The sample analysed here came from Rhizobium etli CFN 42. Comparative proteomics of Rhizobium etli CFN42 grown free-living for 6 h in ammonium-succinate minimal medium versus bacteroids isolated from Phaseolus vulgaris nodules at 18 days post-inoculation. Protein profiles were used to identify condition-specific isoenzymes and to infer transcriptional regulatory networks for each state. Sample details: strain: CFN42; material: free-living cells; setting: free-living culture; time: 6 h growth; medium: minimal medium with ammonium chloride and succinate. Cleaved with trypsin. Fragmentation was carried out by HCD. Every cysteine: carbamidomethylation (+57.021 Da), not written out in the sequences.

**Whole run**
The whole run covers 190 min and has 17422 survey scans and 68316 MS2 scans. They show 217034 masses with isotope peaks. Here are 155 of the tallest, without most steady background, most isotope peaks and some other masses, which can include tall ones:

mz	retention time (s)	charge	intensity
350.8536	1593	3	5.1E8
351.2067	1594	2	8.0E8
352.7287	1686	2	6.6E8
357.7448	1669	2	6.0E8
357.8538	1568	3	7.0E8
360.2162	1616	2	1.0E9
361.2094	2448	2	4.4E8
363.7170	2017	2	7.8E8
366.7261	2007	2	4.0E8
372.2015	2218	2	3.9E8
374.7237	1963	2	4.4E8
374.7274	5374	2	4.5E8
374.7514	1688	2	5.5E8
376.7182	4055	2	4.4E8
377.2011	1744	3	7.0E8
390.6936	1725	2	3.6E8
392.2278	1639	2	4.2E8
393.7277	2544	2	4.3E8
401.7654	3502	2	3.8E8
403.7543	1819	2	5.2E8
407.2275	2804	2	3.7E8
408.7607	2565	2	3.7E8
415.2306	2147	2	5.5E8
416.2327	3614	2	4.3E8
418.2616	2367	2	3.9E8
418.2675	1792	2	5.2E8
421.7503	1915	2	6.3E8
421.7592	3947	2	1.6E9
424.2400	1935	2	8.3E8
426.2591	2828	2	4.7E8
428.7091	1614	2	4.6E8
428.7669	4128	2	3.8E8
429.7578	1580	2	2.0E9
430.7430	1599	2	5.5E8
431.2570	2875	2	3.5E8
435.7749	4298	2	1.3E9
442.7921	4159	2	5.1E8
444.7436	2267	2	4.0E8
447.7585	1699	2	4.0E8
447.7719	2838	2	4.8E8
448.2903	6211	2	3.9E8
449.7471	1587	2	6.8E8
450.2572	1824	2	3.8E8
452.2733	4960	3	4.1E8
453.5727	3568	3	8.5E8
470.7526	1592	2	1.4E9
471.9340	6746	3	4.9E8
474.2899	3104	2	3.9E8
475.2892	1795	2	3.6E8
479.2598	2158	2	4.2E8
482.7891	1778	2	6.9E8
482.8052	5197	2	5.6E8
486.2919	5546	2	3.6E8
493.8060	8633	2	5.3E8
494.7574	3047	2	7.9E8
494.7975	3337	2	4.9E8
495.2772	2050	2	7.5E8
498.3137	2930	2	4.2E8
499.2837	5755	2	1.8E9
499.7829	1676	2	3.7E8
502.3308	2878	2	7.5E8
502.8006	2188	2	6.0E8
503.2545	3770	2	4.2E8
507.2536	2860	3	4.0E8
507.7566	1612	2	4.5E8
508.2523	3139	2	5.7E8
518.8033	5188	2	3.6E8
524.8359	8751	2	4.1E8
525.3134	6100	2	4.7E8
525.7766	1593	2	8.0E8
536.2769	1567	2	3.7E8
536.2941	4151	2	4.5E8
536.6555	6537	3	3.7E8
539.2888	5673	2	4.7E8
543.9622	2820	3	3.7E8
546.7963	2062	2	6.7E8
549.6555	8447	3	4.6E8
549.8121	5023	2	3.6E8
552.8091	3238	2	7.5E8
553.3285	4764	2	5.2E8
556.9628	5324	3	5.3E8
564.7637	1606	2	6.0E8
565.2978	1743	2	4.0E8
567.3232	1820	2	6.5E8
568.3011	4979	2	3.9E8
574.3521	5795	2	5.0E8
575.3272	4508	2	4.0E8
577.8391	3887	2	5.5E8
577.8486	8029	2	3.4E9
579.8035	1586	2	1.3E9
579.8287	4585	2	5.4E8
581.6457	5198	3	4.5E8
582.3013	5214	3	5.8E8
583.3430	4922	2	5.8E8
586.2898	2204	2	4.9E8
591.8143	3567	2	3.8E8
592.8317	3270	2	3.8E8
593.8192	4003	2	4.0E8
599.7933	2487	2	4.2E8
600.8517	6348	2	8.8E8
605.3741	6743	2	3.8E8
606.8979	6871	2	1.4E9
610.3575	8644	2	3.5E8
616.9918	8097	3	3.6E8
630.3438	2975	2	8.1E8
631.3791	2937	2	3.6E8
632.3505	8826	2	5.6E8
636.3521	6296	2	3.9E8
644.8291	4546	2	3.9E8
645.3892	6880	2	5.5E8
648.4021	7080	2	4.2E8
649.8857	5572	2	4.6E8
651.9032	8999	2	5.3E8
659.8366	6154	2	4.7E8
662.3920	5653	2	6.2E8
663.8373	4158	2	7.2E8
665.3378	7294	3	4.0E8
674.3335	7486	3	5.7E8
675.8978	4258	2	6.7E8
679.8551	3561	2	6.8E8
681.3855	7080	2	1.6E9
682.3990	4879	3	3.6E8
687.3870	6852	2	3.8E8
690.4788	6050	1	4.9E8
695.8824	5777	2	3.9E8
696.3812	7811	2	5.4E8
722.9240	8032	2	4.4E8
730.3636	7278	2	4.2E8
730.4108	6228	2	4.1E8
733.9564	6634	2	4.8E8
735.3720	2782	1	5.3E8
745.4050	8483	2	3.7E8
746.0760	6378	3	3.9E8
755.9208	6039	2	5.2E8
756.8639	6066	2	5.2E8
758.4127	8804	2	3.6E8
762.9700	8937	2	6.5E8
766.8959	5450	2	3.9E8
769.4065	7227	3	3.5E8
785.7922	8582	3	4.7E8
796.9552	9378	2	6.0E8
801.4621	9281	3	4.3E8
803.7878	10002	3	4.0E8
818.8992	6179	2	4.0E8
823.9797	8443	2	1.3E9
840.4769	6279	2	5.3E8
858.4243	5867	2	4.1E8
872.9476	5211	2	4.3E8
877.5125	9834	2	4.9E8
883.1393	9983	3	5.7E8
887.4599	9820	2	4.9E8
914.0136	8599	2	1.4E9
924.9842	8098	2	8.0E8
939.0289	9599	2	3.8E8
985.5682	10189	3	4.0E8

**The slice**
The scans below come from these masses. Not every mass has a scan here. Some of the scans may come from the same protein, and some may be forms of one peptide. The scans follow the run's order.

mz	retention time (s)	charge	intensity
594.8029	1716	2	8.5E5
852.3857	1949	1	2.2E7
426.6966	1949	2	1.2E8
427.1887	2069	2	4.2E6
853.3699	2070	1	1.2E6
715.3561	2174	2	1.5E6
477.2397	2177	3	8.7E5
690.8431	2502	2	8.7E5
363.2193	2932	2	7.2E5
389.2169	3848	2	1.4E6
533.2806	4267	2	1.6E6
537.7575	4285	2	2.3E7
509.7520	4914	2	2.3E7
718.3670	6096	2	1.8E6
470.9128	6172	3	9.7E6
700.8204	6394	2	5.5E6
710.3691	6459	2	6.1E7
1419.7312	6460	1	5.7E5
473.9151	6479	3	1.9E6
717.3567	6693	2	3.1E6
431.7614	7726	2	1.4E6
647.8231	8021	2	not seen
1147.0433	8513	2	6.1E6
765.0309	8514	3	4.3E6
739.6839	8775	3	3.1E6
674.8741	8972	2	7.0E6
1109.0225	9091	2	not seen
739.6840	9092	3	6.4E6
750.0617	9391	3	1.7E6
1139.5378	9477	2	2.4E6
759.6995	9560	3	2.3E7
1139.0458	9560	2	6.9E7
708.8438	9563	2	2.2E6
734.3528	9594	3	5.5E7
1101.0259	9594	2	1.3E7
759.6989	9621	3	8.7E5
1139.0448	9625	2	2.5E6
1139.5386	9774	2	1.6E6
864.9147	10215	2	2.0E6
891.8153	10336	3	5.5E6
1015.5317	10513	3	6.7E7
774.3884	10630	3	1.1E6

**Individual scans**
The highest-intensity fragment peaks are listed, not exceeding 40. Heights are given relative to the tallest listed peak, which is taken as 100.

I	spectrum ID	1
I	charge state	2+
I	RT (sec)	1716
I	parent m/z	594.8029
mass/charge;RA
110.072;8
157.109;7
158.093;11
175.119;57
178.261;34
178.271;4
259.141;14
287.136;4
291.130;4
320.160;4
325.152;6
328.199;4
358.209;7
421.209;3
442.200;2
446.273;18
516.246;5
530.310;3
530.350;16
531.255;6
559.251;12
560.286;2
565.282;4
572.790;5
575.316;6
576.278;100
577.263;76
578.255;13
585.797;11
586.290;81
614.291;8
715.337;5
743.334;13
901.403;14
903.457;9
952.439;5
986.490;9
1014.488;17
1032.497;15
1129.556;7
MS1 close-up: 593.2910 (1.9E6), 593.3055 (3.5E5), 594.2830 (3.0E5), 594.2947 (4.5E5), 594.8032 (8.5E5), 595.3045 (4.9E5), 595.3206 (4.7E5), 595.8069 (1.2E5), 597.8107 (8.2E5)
Fragment annotation:
p-NH3 2+	586.290
y1	175.119
y4	446.273
b9	1014.488
y9	1032.497
b8	901.403
b6	743.334
y1-NH3	158.093
p-H2O 2+	585.797
y8	903.457
a9	986.490
b5	614.291
y1-H2O	157.109
y5	575.316
a6	715.337
y3-NH3	328.199
b8-H2O 2+	442.200
ID: REAQEETGLR
Confidence in the match: more likely than not
Competing matches: REQAEEASLR - less likely
More than one sequence is compatible with the scan.

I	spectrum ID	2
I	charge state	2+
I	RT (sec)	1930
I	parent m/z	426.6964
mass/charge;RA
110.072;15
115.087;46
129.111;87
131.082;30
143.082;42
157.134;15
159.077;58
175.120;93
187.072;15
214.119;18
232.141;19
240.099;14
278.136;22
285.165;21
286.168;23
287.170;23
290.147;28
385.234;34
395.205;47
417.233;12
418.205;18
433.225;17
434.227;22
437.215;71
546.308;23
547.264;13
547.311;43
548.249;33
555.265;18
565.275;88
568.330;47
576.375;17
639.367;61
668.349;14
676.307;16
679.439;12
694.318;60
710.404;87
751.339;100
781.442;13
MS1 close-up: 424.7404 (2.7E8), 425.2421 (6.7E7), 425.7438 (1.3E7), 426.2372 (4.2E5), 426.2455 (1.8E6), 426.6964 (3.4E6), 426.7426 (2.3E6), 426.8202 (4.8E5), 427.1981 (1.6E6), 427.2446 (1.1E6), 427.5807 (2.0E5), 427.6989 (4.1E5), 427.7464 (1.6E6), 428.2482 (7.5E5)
Fragment annotation:
y6	751.339
y1	175.120
y4	565.275
y3	437.215
y5	694.318
b2	159.077
y4-NH3	548.249
a2	131.082
y2	290.147
y5-H2O	676.307
internal-GE	187.072
y4-H2O	547.264
ID: TGEQFDR
Confidence in the match: almost certain

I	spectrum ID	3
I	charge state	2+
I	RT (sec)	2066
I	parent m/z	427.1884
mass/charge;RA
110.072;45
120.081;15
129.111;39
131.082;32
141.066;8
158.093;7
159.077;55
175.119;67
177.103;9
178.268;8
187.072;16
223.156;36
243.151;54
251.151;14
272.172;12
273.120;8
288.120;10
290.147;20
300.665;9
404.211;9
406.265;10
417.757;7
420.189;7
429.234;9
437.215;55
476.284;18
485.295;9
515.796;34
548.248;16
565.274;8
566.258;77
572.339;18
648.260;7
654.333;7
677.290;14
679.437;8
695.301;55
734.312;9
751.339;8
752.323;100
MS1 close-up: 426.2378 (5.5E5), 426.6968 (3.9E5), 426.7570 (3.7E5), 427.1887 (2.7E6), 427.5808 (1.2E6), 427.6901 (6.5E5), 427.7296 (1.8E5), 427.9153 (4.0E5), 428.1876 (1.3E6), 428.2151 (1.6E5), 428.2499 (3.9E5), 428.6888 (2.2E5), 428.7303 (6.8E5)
Relative to scan 2, this peptide measures about 0.98 Da heavier. Shared peaks include that scan's b2, y1, y2 and y3. Shifted by that mass: that scan's y4 to 566.258, y5 to 695.301, y6 to 752.323.
Fragment annotation:
y6	752.323
y4	566.258
y1	175.119
y3	437.215
b2	159.077
y5	695.301
a2	131.082
y2	290.147
internal-GE	187.072
y4-H2O	548.248
imm F	120.081
y5-H2O	677.290
b3	288.120
y6-H2O	734.312
y2-NH3	273.120
b2-H2O	141.066
y1-NH3	158.093
y3-NH3	420.189
ID: TGEQ(+0.98)FDR
Confidence in the match: almost certain

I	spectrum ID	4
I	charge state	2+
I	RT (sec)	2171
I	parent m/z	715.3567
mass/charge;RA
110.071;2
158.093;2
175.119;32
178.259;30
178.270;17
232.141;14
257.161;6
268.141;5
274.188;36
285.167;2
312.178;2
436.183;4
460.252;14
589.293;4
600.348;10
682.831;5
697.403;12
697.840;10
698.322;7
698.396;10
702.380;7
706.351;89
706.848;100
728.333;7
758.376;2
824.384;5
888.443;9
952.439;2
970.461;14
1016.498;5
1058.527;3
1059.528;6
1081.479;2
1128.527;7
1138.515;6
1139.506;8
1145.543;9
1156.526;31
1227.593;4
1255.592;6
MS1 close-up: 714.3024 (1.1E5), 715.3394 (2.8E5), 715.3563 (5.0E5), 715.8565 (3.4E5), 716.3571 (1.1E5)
Fragment annotation:
p-NH3 2+	706.848
p-H2O 2+	706.351
y2	274.188
y1	175.119
b10	1156.526
y4	460.252
b8	970.461
y10	1145.543
y8	888.443
b10-NH3	1139.506
y6	702.380
y10-NH3	1128.527
b6	728.333
b11	1255.592
y2-NH3	257.161
b10-H2O	1138.515
y9	1016.498
b7-NH3	824.384
b2-NH3	268.141
a11	1227.593
y5	589.293
y1-NH3	158.093
b2	285.167
ID: QREQGEIEGEVR
Confidence in the match: almost certain

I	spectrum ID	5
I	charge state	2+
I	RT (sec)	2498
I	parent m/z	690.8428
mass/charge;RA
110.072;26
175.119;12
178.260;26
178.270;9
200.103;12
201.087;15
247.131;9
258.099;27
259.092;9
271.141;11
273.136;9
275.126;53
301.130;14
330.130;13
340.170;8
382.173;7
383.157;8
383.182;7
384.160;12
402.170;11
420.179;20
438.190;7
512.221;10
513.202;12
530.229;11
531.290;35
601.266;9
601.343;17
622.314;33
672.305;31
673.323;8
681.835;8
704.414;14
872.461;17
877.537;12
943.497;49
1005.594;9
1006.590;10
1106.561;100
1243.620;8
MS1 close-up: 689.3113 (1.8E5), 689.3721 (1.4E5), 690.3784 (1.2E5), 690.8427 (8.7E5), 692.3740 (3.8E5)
Fragment annotation:
y11	1106.561
b2	275.126
y10	943.497
y12 2+	622.314
imm H	110.072
b3-H2O	420.179
y9	872.461
y6	601.343
internal-HY	301.130
y1	175.119
internal-AAG	200.103
internal-HY-CO	273.136
a2	247.131
p-H2O 2+	681.835
y12	1243.620
b3	438.190
ID: HHYAGVDNIAAGR
Confidence in the match: almost certain

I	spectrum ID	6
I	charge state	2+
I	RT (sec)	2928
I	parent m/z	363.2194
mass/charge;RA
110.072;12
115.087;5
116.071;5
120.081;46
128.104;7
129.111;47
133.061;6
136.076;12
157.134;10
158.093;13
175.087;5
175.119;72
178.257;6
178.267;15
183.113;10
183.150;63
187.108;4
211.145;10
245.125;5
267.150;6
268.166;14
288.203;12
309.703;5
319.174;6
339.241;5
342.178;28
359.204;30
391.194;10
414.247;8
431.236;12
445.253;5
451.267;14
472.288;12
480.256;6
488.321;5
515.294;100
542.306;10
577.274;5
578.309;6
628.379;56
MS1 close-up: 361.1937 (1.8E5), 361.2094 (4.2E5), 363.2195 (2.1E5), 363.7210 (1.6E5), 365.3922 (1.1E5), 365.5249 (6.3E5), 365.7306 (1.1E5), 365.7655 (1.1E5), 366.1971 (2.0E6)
Fragment annotation:
y5	515.294
y1	175.119
a2	183.150
y6	628.379
y3	359.204
y3-NH3	342.178
b3	268.166
y1-NH3	158.093
b2	211.145
y2-NH3	245.125
ID: PLGVPSR
Confidence in the match: highly likely

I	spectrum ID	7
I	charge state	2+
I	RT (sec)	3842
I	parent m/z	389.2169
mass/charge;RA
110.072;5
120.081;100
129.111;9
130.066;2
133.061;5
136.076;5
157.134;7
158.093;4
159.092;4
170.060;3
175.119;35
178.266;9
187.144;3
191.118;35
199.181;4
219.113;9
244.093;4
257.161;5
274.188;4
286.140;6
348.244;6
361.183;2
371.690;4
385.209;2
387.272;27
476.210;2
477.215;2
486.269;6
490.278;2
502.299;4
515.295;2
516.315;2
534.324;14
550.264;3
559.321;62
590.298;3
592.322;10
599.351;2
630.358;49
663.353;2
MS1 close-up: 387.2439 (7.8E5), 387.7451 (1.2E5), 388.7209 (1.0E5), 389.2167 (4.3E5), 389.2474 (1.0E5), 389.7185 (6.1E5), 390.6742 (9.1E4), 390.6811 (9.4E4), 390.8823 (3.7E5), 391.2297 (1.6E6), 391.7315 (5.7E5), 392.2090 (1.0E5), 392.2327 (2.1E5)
Fragment annotation:
imm F	120.081
y5	559.321
y6	630.358
a2	191.118
y1	175.119
y3	387.272
b2	219.113
internal-GDL	286.140
y2-NH3	257.161
y4	502.299
y2	274.188
internal-AGD	244.093
y1-NH3	158.093
internal-GDLV	385.209
ID: FAGDLVR
Confidence in the match: almost certain

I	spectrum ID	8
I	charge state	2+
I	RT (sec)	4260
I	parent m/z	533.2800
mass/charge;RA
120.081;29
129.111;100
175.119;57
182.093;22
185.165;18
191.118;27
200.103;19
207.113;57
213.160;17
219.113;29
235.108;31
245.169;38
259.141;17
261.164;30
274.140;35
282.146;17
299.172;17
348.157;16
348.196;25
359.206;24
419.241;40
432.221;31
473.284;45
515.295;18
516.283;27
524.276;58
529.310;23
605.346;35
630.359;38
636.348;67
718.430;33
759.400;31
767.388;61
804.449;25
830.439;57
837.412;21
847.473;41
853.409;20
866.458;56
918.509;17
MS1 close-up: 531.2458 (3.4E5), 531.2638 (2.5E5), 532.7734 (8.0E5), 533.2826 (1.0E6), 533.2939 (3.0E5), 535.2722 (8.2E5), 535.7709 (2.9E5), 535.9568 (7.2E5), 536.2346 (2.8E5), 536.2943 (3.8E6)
Fragment annotation:
y5	636.348
y6	767.388
p-H2O 2+	524.276
y1	175.119
y7	866.458
y4	473.284
b2-H2O	182.093
b2	200.103
b3	299.172
b3-NH3	282.146
ID: QAVMYAINR
Confidence in the match: almost certain

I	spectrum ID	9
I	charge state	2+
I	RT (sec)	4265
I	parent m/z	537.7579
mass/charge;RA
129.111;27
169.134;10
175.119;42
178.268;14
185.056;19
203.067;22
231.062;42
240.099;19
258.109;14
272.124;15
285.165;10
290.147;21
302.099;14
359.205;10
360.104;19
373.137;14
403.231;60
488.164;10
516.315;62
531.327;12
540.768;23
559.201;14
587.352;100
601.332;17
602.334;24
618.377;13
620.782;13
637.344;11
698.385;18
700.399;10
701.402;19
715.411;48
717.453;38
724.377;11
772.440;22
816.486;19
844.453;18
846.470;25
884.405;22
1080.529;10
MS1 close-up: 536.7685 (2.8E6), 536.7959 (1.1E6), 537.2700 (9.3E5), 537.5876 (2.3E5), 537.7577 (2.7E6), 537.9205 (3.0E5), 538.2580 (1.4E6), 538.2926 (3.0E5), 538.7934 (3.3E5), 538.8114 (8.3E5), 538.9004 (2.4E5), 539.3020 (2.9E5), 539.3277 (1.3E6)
Fragment annotation:
y5	587.352
y4	516.315
y3	403.231
y6	715.411
y1	175.119
b2	231.062
a2	203.067
y2	290.147
b3	360.104
internal-EQ-H2O	240.099
y7	844.453
y6-NH3	698.385
internal-EQ	258.109
b5	559.201
b4	488.164
ID: DDEQAILDR
Confidence in the match: almost certain
Probably co-isolated: DGEAVEIPSR, 2+, precursor 536.77. Ions: b3 302.099, y3 359.205, b4 373.137, y5 601.332, y6 700.399

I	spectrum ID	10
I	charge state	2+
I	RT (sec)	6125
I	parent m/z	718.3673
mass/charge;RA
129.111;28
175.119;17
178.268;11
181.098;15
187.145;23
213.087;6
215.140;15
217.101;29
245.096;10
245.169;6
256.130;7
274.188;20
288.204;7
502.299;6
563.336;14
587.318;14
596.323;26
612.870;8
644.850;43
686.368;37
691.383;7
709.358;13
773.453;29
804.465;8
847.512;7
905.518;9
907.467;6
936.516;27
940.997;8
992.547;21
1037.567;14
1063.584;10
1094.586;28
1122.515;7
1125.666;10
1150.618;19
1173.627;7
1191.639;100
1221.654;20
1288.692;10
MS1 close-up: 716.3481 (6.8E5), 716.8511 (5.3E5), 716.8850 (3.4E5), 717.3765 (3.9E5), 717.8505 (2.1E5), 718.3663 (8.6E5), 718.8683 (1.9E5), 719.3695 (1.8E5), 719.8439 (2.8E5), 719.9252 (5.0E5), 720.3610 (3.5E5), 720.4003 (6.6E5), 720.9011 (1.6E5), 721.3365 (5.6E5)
Fragment annotation:
y11	1191.639
y12 2+	644.850
p-CH4SO 2+	686.368
a2	217.101
y7	773.453
y10	1094.586
y8	936.516
y11 2+	596.323
internal-TI-CO	187.145
y2	274.188
y1	175.119
b2-CH4SO	181.098
internal-TI	215.140
y9	1037.567
y11-H2O 2+	587.318
p-H2O 2+	709.358
y12	1288.692
b2	245.096
internal-PGT	256.130
y11-H2O	1173.627
y4	502.299
ID: M(+15.99)PPGTYGTIVEVR
Confidence in the match: almost certain

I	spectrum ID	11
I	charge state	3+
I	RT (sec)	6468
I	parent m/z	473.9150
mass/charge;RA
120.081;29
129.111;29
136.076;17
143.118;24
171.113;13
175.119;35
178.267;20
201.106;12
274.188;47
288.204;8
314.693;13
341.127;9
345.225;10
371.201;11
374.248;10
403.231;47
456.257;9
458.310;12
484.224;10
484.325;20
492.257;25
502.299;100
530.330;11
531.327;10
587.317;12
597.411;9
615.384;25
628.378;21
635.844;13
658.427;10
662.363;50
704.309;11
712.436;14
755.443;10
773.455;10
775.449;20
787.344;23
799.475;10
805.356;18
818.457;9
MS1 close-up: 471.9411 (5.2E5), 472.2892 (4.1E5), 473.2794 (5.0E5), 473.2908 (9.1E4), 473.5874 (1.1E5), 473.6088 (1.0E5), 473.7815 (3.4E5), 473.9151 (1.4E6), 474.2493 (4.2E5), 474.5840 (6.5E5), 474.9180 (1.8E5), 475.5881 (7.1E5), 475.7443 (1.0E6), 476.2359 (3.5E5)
Compared with scan 10, this peptide measures about 16.00 Da lighter. Shared peaks include that scan's y1, y2, y4 and y7.
Fragment annotation:
y4	502.299
y2	274.188
y3	403.231
y1	175.119
y5	615.384
b8-H2O	787.344
b8	805.356
imm Y	136.076
y12-H2O 2+	635.844
a2	201.106
y11-H2O 2+	587.317
b7	704.309
y7	773.455
b5	484.224
y7-H2O	755.443
ID: MPPGTYGTIVEVR
Confidence in the match: almost certain

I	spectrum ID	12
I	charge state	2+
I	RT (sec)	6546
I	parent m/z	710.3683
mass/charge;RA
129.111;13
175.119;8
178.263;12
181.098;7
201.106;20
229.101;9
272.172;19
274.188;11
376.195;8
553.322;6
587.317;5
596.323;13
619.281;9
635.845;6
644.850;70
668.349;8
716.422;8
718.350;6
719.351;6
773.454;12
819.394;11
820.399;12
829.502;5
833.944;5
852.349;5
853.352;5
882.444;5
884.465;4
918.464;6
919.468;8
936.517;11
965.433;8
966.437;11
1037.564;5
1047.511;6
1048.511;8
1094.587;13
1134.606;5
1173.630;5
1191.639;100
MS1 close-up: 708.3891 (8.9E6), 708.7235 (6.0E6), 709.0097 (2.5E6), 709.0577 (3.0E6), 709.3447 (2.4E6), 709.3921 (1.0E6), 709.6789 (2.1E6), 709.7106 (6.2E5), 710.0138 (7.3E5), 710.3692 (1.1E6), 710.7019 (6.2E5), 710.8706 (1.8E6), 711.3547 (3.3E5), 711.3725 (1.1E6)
Same neutral mass as scan 11, at another charge. The peaks in common include that scan's y1, y2 and y7.
Fragment annotation:
y11	1191.639
y12 2+	644.850
a2	201.106
y10	1094.587
y11 2+	596.323
y7	773.454
y8	936.517
y2	274.188
b2	229.101
y1	175.119
y12-H2O 2+	635.845
y11-H2O 2+	587.317
y9	1037.564
y11-H2O	1173.630
ID: MPPGTYGTIVEVR
Confidence in the match: almost certain

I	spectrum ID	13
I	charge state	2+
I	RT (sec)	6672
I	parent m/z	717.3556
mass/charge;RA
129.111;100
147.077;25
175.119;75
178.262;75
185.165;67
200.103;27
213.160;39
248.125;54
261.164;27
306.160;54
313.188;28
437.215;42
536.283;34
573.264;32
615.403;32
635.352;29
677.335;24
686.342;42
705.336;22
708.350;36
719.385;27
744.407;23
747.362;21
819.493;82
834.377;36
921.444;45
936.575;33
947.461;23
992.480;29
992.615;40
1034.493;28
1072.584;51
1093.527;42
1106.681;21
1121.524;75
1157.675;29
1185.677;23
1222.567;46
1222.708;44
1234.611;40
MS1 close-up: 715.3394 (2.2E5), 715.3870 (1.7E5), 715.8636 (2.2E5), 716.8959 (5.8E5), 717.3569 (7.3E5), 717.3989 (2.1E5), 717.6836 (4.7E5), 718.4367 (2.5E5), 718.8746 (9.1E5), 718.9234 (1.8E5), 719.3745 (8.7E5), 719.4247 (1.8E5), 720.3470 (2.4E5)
Fragment annotation:
y10	1121.524
y1	175.119
y2	306.160
y11	1234.611
p-H2O 2+	708.350
y7	834.377
b3	313.188
y9	1034.493
b2	200.103
y8	947.461
y6	705.336
ID: QAISSLENAVDMR
Confidence in the match: almost certain

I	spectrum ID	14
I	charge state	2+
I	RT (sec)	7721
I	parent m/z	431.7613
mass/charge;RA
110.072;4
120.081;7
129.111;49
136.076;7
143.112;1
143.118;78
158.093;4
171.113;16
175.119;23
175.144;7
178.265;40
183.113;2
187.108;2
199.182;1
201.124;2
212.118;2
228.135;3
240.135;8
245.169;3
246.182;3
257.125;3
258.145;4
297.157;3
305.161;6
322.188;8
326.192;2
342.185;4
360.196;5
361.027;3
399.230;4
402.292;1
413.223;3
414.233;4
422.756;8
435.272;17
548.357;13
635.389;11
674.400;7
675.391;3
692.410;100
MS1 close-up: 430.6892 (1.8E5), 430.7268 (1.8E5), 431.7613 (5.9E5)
Fragment annotation:
y6	692.410
a2	143.118
y1	175.119
y3	435.272
b2	171.113
y4	548.357
y5	635.389
p-H2O 2+	422.756
internal-LGS-H2O	240.135
y2	322.188
imm F	120.081
y6-H2O	674.400
y2-NH3	305.161
internal-LGS	258.145
y1-NH3	158.093
b3	228.135
b4-H2O	297.157
internal-SL	201.124
internal-SL-H2O	183.113
ID: GLGSLLFR
Confidence in the match: highly likely

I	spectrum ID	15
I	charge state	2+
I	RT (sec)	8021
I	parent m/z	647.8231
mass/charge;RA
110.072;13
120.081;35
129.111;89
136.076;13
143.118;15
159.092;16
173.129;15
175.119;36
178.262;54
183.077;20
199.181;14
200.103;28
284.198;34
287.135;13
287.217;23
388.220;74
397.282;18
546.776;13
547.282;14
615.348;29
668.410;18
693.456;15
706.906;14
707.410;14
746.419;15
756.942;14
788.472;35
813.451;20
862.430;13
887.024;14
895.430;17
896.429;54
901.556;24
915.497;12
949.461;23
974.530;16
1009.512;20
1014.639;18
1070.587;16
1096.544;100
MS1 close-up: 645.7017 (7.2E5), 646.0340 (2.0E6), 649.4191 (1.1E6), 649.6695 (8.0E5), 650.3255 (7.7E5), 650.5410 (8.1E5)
Fragment annotation:
y1	175.119
imm F	120.081
b2	200.103
b2-NH3	183.077
y7	895.430
imm W	159.092
b3	287.135
ID: AQSLGCFWGIR
Confidence in the match: highly likely

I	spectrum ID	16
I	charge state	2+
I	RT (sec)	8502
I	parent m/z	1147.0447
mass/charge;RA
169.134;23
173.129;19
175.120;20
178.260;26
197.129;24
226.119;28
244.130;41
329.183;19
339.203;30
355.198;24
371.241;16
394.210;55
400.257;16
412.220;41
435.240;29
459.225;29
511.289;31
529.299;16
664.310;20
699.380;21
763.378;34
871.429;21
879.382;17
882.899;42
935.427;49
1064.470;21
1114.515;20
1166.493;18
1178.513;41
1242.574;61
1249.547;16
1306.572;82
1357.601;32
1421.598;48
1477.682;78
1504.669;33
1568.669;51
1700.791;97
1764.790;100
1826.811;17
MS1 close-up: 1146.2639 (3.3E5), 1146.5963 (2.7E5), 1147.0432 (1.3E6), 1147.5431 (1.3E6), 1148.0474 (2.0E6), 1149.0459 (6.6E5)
Fragment annotation:
y16	1764.790
y16-CH4SO	1700.791
y12	1306.572
y12-CH4SO	1242.574
y14	1568.669
y8	935.427
y13	1421.598
y16 2+	882.899
y10	1178.513
b3	244.130
y6	763.378
y14-CH4SO	1504.669
y13-CH4SO	1357.601
b6-H2O	511.289
b4-H2O	339.203
y3	435.240
internal-PVFD	459.225
b3-H2O	226.119
internal-PV	197.129
internal-PV-CO	169.134
y6-CH4SO	699.380
y8-CH4SO	871.429
y9	1064.470
y1	175.120
y5	664.310
y10-CH4SO	1114.515
b6	529.299
y3-CH4SO	371.241
y11	1249.547
ID: GVSIATPVFDGANEGDVNDM(+15.99)LR
Confidence in the match: almost certain

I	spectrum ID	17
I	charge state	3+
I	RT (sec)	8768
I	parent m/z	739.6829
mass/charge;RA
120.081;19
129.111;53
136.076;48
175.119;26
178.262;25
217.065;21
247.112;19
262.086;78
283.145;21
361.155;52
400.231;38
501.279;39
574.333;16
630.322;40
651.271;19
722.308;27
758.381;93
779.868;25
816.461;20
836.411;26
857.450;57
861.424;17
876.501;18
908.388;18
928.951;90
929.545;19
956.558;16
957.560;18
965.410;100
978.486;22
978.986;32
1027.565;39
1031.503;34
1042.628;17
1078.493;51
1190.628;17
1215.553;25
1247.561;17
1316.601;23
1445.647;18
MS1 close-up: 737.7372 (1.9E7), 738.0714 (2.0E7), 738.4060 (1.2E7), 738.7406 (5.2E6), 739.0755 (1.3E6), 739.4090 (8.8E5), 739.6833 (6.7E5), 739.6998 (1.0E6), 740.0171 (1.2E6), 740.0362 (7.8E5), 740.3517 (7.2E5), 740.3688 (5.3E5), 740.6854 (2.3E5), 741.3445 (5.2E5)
Fragment annotation:
y9	965.410
y17 2+	928.951
b2	262.086
b3	361.155
y10	1078.493
y18 2+ M+1	978.986
y7	722.308
y15 2+	836.411
y1	175.119
y14 2+	779.868
y11	1215.553
y12	1316.601
y18 2+	978.486
y6	651.271
y13	1445.647
y8	908.388
ID: M(+15.99)NVGQILETHLGWACAGMGR
Confidence in the match: almost certain

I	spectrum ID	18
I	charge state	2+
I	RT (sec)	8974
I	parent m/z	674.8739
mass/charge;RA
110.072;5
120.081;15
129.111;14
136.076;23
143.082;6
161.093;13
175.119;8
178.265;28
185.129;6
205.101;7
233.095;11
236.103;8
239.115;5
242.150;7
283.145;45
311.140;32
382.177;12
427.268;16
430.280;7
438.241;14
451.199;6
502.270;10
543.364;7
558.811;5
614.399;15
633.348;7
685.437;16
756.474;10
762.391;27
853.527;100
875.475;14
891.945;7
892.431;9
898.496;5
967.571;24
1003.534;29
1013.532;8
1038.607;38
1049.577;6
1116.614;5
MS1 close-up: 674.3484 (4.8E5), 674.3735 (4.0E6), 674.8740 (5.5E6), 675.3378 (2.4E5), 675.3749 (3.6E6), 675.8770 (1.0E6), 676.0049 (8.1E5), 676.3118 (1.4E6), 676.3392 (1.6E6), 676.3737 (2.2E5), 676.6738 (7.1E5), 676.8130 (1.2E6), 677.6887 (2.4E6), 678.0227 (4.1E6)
Fragment annotation:
y9	853.527
a2	283.145
y11	1038.607
b2	311.140
y10	967.571
imm Y	136.076
y7	685.437
y9 2+	427.268
y6	614.399
imm F	120.081
b3	382.177
y8	756.474
y1	175.119
y5	543.364
y4	430.280
internal-AA	143.082
internal-AI	185.129
ID: YFANPAAAIAALR
Confidence in the match: almost certain

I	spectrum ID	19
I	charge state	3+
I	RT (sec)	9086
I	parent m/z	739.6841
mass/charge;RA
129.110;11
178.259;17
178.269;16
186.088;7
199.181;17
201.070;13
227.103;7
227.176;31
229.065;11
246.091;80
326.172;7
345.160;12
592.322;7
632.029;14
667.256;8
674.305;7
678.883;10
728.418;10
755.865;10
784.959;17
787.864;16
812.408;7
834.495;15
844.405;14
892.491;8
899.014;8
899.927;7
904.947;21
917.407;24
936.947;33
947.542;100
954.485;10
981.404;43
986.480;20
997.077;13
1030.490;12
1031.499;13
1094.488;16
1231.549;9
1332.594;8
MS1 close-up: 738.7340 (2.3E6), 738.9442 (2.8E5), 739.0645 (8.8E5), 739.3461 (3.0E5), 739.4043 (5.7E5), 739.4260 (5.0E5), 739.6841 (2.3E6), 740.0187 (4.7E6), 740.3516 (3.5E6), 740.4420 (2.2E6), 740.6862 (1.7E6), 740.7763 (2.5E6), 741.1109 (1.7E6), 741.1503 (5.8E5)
Fragment annotation:
b2	246.091
y9	981.404
y17 2+	936.947
y9-CH4SO	917.407
y17-CH4SO 2+	904.947
y14 2+	787.864
y10	1094.488
y15 2+	844.405
y10-CH4SO M+1	1031.499
b3	345.160
y10-CH4SO	1030.490
b2-NH3	229.065
y14-CH4SO 2+	755.865
y11	1231.549
y12	1332.594
y15-CH4SO 2+	812.408
y7-CH4SO	674.305
y16-NH3 2+	899.927
ID: MNVGQILETHLGWACAGM(+15.99)GR
Confidence in the match: highly likely

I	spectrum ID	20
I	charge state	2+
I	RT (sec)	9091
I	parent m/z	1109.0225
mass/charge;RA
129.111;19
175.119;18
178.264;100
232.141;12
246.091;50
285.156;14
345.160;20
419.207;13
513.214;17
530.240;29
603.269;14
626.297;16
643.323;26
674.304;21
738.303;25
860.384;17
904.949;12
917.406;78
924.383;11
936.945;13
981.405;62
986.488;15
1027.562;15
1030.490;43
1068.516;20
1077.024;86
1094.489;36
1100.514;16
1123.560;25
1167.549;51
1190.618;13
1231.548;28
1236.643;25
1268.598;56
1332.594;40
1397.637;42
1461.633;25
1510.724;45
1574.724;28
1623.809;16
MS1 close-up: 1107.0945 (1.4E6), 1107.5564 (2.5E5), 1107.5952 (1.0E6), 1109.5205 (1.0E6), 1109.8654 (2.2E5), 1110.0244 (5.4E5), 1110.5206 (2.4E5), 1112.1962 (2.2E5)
The same neutral mass as scan 19, in a different charge state and at about the same time. Recurring here: scan 19's b2, b3, y9, y10, y11, y12 and y17 2+.
Fragment annotation:
p-CH4SO 2+	1077.024
y9-CH4SO	917.406
y9	981.405
y12-CH4SO	1268.598
y11-CH4SO	1167.549
b2	246.091
y14-CH4SO	1510.724
y10-CH4SO	1030.490
y13-CH4SO	1397.637
y12	1332.594
y10	1094.489
b5	530.240
y11	1231.548
y14	1574.724
b6	643.323
y13	1461.633
b11	1236.643
b10	1123.560
y7	738.303
y7-CH4SO	674.304
b3	345.160
y1	175.119
b5-NH3	513.214
y8-CH4SO	860.384
b6-NH3	626.297
y15-CH4SO	1623.809
p-NH3 2+	1100.514
y6-CH4SO	603.269
internal-VGQ	285.156
y17 2+	936.945
y17-CH4SO 2+	904.949
y2	232.141
y8	924.383
ID: MNVGQILETHLGWACAGM(+15.99)GR
Confidence in the match: almost certain

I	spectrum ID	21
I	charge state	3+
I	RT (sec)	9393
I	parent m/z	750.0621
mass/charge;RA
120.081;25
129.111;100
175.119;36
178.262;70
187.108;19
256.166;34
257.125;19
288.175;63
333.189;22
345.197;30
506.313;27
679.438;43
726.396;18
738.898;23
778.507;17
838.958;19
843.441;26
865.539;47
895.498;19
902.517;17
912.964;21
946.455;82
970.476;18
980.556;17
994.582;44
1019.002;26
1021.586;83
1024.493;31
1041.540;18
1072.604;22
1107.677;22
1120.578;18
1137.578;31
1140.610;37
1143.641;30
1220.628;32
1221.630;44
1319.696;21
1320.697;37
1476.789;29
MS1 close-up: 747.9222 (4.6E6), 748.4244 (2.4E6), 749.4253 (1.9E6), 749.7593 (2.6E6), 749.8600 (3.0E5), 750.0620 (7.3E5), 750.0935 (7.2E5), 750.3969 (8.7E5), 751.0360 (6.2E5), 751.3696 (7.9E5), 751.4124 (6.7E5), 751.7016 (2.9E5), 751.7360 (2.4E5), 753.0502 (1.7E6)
Fragment annotation:
b13-H2O	1320.697
y1	175.119
b3	256.166
y10	1137.578
y9	1024.493
ID: AALIDNTIDAILNQNAGHEVR
Confidence in the match: about even

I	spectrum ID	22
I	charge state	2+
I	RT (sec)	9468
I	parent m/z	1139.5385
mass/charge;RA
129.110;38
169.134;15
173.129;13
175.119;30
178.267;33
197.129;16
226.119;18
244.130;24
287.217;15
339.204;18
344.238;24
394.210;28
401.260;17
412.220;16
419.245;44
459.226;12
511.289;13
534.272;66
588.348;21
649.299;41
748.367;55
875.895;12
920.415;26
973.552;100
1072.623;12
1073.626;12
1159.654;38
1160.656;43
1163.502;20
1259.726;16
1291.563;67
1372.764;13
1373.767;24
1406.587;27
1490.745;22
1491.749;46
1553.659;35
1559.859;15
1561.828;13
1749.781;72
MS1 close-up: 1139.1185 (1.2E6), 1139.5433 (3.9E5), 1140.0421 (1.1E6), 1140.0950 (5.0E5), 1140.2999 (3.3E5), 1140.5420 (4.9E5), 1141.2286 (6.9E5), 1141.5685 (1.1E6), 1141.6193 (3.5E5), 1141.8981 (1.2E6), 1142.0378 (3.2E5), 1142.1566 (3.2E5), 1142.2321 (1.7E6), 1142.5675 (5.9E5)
Relative to scan 16, this peptide measures about 15.01 Da lighter. Shared peaks include that scan's b3 and y1. Moved by the same mass: scan 16's y5 to 649.299, y6 to 748.367, y8 to 920.415, y10 to 1163.502, y12 to 1291.563.
Fragment annotation:
y16	1749.781
y12	1291.563
y4	534.272
y6	748.367
y3	419.245
y5	649.299
y14	1553.659
y1	175.119
y13	1406.587
y8	920.415
b3	244.130
y10	1163.502
b3-H2O	226.119
b4-H2O	339.204
internal-PV	197.129
internal-PV-CO	169.134
b6-H2O	511.289
internal-PVFD	459.226
ID: GVSIATPVFDGANEGDVN(+0.98)DMLR
Confidence in the match: almost certain

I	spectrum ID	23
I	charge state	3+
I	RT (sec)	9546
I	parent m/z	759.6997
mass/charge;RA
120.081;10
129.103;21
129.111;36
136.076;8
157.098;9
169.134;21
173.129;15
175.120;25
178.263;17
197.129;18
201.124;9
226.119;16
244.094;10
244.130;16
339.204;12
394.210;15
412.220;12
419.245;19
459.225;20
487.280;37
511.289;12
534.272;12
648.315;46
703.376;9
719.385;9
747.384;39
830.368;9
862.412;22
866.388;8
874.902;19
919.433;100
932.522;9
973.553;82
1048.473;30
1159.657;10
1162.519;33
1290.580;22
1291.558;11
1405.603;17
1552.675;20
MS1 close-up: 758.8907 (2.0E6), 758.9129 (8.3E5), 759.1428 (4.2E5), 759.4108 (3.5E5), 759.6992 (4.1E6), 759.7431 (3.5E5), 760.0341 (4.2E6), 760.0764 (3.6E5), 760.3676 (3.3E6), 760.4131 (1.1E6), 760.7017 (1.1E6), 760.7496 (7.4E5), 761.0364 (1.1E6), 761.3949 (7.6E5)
Against scan 22, the neutral mass is about 0.99 Da lighter. Recurring here: scan 22's b3, y1, y3 and y4. Moved by the same mass: scan 22's y5 to 648.315, y6 to 747.384, y8 to 919.433, y10 to 1162.519, y12 to 1290.580.
Fragment annotation:
y8	919.433
y5	648.315
y6	747.384
y10	1162.519
y9	1048.473
y1	175.120
y7	862.412
y12	1290.580
a2	129.103
internal-PV-CO	169.134
y14	1552.675
internal-PVFD	459.225
y3	419.245
y16 2+	874.902
internal-PV	197.129
y13	1405.603
b3	244.130
b3-H2O	226.119
internal-SI-CO	173.129
y4	534.272
b4-H2O	339.204
b6-H2O	511.289
imm F	120.081
internal-NE	244.094
b2	157.098
internal-SI	201.124
y16-NH3 2+	866.388
ID: GVSIATPVFDGANEGDVNDMLR
Confidence in the match: almost certain

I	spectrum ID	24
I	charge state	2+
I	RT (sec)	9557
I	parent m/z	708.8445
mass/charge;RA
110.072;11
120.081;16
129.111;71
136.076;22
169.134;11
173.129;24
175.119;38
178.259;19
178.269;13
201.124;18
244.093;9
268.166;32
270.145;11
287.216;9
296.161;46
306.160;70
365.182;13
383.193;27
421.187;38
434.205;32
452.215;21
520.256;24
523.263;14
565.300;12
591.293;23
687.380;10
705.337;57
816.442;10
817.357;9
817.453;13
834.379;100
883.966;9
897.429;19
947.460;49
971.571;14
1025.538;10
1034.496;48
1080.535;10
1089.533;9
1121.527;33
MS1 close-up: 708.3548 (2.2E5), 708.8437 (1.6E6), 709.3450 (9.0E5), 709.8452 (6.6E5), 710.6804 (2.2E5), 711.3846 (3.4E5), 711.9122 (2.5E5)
Relative to scan 13, this peptide measures about 17.02 Da lighter. The peaks in common include that scan's y1, y2, y6, y7, y8, y9 and y10. Moved by the same mass: scan 13's b3 to 296.161.
Fragment annotation:
y7	834.379
y2	306.160
y6	705.337
y8	947.460
y9	1034.496
b3	296.161
y1	175.119
y3	421.187
y10	1121.527
a3	268.166
b4	383.193
internal-IS-CO	173.129
y4	520.256
y5	591.293
b5-H2O	452.215
b9	897.429
internal-IS	201.124
b4-H2O	365.182
b6-H2O	565.300
internal-EN	244.093
y7-NH3	817.357
ID: (-17.03)-QAISSLENAVDMR
Confidence in the match: almost certain

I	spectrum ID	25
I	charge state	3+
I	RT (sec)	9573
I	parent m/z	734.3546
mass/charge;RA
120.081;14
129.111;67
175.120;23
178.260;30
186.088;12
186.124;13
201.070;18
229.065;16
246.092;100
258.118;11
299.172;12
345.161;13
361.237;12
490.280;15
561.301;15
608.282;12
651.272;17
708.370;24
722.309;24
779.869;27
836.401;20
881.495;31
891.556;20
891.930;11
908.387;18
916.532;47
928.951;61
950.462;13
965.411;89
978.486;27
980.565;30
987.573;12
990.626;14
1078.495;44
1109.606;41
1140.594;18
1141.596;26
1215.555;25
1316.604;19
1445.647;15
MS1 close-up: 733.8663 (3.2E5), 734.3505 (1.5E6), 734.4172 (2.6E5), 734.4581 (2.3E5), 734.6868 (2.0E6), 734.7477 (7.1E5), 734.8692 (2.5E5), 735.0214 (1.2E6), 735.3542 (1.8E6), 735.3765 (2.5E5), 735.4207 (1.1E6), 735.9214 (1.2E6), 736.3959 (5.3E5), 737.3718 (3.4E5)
Compared with scan 17, the neutral mass is about 15.98 Da lighter. Recurring here: scan 17's y9, y10, y11, y12, y13, y14 2+, y17 2+ and y18 2+. Shifted by that mass: scan 17's b3 to 345.161.
Fragment annotation:
b2	246.092
y9	965.411
y17 2+	928.951
y10	1078.495
y18 2+	978.486
y14 2+	779.869
y11	1215.555
y7	722.309
y1	175.120
y12	1316.604
y8	908.387
y6	651.272
b2-NH3	229.065
y13	1445.647
b3	345.161
y11 2+	608.282
internal-GQ	186.088
internal-GQI	299.172
y16-NH3 2+	891.930
ID: MNVGQILETHLGWACAGMGR
Confidence in the match: almost certain

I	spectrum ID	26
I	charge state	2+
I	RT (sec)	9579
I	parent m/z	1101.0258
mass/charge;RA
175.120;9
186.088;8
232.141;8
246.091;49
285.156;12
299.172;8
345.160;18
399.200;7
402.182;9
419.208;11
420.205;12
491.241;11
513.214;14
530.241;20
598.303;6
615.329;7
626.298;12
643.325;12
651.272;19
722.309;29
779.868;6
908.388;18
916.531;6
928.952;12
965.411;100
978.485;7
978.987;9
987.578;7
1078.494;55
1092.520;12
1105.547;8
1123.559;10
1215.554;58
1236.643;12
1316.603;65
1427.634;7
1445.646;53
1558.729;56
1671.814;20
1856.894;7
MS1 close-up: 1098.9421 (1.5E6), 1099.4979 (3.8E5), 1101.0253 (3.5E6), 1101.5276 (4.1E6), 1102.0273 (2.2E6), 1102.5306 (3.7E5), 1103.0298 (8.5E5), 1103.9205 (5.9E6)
The same neutral mass as scan 25, at another charge and at about the same time. Shared peaks include scan 25's y9, y10, y11, y12, y13, y14 2+, y17 2+ and y18 2+.
Fragment annotation:
y9	965.411
y12	1316.603
y11	1215.554
y14	1558.729
y10	1078.494
y13	1445.646
b2	246.091
y7	722.309
y15	1671.814
b5	530.241
y6	651.272
b3	345.160
y8	908.388
b5-NH3	513.214
y4	420.205
internal-VGQ	285.156
b6-NH3	626.298
b6	643.325
y17 2+	928.952
b11	1236.643
p-NH3 2+	1092.520
y5	491.241
b10	1123.559
b4	402.182
y18 2+ M+1	978.987
y1	175.120
internal-GQI	299.172
y2	232.141
internal-GQ	186.088
b10-H2O	1105.547
internal-NVGQ	399.200
y17	1856.894
y13-H2O	1427.634
a6	615.329
y18 2+	978.485
y14 2+	779.868
ID: MNVGQILETHLGWACAGMGR
Confidence in the match: almost certain

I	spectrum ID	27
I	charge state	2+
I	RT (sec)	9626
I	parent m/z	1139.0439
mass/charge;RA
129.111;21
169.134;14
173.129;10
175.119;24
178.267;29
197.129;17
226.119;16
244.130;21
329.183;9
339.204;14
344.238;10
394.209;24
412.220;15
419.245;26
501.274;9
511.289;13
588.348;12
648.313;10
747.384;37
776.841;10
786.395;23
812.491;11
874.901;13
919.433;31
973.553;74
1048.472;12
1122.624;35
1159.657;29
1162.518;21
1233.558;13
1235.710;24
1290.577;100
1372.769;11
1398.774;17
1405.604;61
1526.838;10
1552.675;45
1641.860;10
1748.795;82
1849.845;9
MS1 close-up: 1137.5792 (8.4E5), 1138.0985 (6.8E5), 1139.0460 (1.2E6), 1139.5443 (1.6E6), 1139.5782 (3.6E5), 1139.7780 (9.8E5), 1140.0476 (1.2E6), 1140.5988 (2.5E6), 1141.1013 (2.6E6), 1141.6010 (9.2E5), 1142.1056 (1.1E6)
The same neutral mass as scan 23, in a different charge state. Recurring here: scan 23's y6, y8, y9, y10, y12, y13, y14 and y16 2+.
Fragment annotation:
y12	1290.577
y16	1748.795
y13	1405.604
y14	1552.675
y6	747.384
y8	919.433
y3	419.245
y1	175.119
y10	1162.518
b3	244.130
internal-PV	197.129
b3-H2O	226.119
internal-PV-CO	169.134
b4-H2O	339.204
b6-H2O	511.289
y11	1233.558
y16 2+	874.901
y9	1048.472
y14 2+	776.841
y5	648.313
y17	1849.845
ID: GVSIATPVFDGANEGDVNDMLR
Confidence in the match: almost certain

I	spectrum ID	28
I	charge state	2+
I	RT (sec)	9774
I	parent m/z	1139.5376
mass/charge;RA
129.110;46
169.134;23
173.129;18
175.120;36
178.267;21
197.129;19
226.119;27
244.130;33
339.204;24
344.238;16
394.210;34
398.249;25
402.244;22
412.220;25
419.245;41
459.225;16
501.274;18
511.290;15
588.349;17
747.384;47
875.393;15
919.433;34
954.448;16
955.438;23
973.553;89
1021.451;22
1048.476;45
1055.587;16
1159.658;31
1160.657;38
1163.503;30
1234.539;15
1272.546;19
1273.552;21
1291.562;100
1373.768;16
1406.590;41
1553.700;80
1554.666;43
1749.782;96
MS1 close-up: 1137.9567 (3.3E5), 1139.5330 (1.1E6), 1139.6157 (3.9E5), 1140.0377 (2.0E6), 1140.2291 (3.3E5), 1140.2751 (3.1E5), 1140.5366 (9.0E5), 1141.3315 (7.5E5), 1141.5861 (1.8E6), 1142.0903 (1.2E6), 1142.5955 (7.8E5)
The same precursor as scan 22, but 5 min later. A modification may sit on another residue here, which would move the fragments between the two sites. Shared peaks include scan 22's b3, y1, y3, y10, y12, y13 and y16.
Fragment annotation:
y12	1291.562
y16	1749.782
y6	747.384
y9	1048.476
y13	1406.590
y3	419.245
y1	175.120
y8	919.433
b3	244.130
y10	1163.503
b3-H2O	226.119
b4-H2O	339.204
internal-PV-CO	169.134
y12-H2O	1273.552
internal-PV	197.129
internal-PVFD	459.225
y16 2+	875.393
y11	1234.539
b6-H2O	511.290
ID: GVSIATPVFDGAN(+0.98)EGDVNDMLR
Confidence in the match: almost certain

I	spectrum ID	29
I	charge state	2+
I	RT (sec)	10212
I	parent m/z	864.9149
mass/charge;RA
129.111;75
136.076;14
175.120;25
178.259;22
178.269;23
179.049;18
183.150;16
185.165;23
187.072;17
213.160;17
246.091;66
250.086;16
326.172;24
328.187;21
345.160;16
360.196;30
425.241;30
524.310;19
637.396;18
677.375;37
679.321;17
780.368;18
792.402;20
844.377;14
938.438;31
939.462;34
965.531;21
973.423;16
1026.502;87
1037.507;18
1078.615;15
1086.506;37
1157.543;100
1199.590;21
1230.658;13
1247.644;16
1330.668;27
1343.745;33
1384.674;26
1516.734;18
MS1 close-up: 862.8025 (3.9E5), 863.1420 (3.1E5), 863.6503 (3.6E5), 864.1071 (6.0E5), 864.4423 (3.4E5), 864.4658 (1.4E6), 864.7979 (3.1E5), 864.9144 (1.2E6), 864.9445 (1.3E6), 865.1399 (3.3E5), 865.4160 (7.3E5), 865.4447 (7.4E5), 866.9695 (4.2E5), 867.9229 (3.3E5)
Compared with scan 26, the neutral mass is about 472.22 Da lighter. The peaks in common include that scan's b2 and b3. Shifted by that mass: scan 26's y6 to 179.049 (y1 here), y7 to 250.086 (y2 here), y12 to 844.377 (y7 here), y13 to 973.423 (y8 here), y14 to 1086.506 (y9 here).
Fragment annotation:
b2	246.091
y9	1086.506
y12	1384.674
y10	1199.590
y1	179.049
y2	250.086
b3	345.160
y8	973.423
y7	844.377
ID: MNVGQILETHLGWAC
Confidence in the match: almost certain

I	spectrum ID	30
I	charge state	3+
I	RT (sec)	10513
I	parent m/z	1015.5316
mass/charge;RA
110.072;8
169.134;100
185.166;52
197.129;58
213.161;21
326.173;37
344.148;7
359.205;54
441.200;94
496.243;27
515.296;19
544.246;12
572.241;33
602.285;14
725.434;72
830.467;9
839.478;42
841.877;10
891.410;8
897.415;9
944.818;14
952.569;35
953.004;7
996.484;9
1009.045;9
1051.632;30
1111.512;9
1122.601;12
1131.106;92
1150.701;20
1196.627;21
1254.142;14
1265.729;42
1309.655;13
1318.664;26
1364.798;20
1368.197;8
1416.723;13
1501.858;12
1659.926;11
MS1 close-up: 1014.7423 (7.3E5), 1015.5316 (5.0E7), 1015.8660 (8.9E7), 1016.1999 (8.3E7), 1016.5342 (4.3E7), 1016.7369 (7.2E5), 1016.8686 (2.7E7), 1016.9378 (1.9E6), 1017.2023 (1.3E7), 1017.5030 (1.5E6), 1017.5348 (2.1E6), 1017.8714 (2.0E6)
Fragment annotation:
internal-VP-CO	169.134
internal-PVED	441.200
y21 2+	1131.106
y7	725.434
internal-VP	197.129
y3	359.205
a2	185.166
y8	839.478
y12	1265.729
internal-PVE	326.173
y9	952.569
internal-PVEDM	572.241
y10	1051.632
y24 2+	1318.664
b2	213.161
y22 2+	1196.627
y13	1364.798
y11	1150.701
y5	515.296
y23 2+	1254.142
internal-PFLED	602.285
y26 3+	944.818
y26 2+	1416.723
y24-H2O 2+	1309.655
y14	1501.858
y21-NH3 2+	1122.601
y16	1659.926
y19 2+	1009.045
y16 2+	830.467
imm H	110.072
y25 2+	1368.197
internal-VED	344.148
ID: IVPVEDMPFLEDGTHVDVVLNPLGVPSR
Confidence in the match: almost certain

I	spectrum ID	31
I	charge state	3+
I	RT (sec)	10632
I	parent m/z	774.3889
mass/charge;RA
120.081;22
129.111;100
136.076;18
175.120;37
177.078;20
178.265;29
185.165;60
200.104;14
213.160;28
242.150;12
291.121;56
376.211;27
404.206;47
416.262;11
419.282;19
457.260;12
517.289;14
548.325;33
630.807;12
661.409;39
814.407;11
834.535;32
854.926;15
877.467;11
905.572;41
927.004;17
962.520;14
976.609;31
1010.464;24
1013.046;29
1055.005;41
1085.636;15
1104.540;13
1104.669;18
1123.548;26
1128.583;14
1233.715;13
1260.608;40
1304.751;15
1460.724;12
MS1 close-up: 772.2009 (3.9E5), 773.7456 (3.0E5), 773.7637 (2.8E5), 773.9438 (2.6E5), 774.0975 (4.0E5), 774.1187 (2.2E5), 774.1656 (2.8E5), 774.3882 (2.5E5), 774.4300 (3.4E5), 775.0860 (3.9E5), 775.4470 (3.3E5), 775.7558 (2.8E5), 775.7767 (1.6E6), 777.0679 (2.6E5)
Fragment annotation:
a2	185.165
y18 2+	1055.005
y10	1260.608
y1	175.120
b2	213.160
y9	1123.548
y8	1010.464
imm F	120.081
y14 2+	854.926
y19 2+	1104.540
y10 2+	630.807
y12	1460.724
ID: IVADDVFTSIHIEEFEVMAR
Confidence in the match: highly likely

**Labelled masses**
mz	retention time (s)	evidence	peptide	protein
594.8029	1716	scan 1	REAQEETGLR (uncertain)	Hydrolase protein, MutT/nudix family (Q2K7Z0), if the peptide is right
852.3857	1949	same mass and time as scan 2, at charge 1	TGEQFDR	rpoB
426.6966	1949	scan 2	TGEQFDR	rpoB
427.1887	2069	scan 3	TGEQ(+0.98)FDR	rpoB
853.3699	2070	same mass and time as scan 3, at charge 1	TGEQ(+0.98)FDR	rpoB
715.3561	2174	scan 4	QREQGEIEGEVR	Hypothetical conserved protein (Q2K4I6)
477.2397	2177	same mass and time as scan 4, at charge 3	QREQGEIEGEVR	Hypothetical conserved protein (Q2K4I6)
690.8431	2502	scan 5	HHYAGVDNIAAGR	Probable transcriptional regulator protein, LacI family (Q2K431)
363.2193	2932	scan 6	PLGVPSR	rpoB
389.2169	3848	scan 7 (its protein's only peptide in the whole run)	FAGDLVR	Transporter, permease protein (Q2K334) (rests on one peptide)
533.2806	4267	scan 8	QAVMYAINR	appA
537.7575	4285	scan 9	DDEQAILDR	rpoB
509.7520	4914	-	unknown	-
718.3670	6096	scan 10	M(+15.99)PPGTYGTIVEVR	rpoB
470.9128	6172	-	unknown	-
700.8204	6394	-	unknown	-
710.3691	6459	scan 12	MPPGTYGTIVEVR	rpoB
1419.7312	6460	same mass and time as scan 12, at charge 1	MPPGTYGTIVEVR	rpoB
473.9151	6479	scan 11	MPPGTYGTIVEVR	rpoB
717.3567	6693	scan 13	QAISSLENAVDMR	Hypothetical conserved protein (Q2K4I6)
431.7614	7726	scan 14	GLGSLLFR	Acetyltransferase protein, GNAT family (Q2K8B9)
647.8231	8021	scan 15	AQSLGCFWGIR	Acetyltransferase protein, GNAT family (Q2K8B9)
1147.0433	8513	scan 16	GVSIATPVFDGANEGDVNDM(+15.99)LR	rpoB
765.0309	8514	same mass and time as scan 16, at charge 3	GVSIATPVFDGANEGDVNDM(+15.99)LR	rpoB
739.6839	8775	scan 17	M(+15.99)NVGQILETHLGWACAGMGR	rpoB
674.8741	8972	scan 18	YFANPAAAIAALR	appA
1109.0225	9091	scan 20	MNVGQILETHLGWACAGM(+15.99)GR	rpoB
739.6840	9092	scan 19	MNVGQILETHLGWACAGM(+15.99)GR	rpoB
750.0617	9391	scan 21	AALIDNTIDAILNQNAGHEVR (uncertain)	Probable transcriptional regulator protein, LacI family (Q2K431), if the peptide is right
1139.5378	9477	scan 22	GVSIATPVFDGANEGDVN(+0.98)DMLR	rpoB
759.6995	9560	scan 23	GVSIATPVFDGANEGDVNDMLR	rpoB
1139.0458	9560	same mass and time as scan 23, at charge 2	GVSIATPVFDGANEGDVNDMLR	rpoB
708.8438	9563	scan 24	(-17.03)-QAISSLENAVDMR	Hypothetical conserved protein (Q2K4I6)
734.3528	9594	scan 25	MNVGQILETHLGWACAGMGR	rpoB
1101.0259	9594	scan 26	MNVGQILETHLGWACAGMGR	rpoB
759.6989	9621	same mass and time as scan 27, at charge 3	GVSIATPVFDGANEGDVNDMLR	rpoB
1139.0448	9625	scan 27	GVSIATPVFDGANEGDVNDMLR	rpoB
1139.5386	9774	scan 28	GVSIATPVFDGAN(+0.98)EGDVNDMLR	rpoB
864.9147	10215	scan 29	MNVGQILETHLGWAC	rpoB
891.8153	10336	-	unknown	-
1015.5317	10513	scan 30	IVPVEDMPFLEDGTHVDVVLNPLGVPSR	rpoB
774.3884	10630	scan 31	IVADDVFTSIHIEEFEVMAR	rpoB

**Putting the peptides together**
- Scans 2, 3, 6, 9, 10, 11, 12, 16, 17, 19, 20, 22, 23, 25, 26, 27, 28, 29, 30 and 31: 9 peptides of DNA-directed RNA polymerase subunit beta (rpoB, Q2K9M4). These scans cover residues 831-850, 929-941, 970-978, 1101-1148, 1201-1222 and 1239-1245 of its 1379 residues.
- Scans 4, 13 and 24: 2 peptides of Hypothetical conserved protein (RHE_CH03494, Q2K4I6). These scans cover residues 17-29 and 33-44 of its 91 residues.
- Scans 8 and 18: 2 peptides of Oligopeptide ABC transporter, substrate-binding protein (appA, Q2KCL1). These scans cover residues 232-244 and 296-304 of its 528 residues.
- Scans 14 and 15: 2 peptides of Acetyltransferase protein, GNAT family (RHE_CH02133, Q2K8B9). These scans cover residues 127-137 and 171-178 of its 226 residues.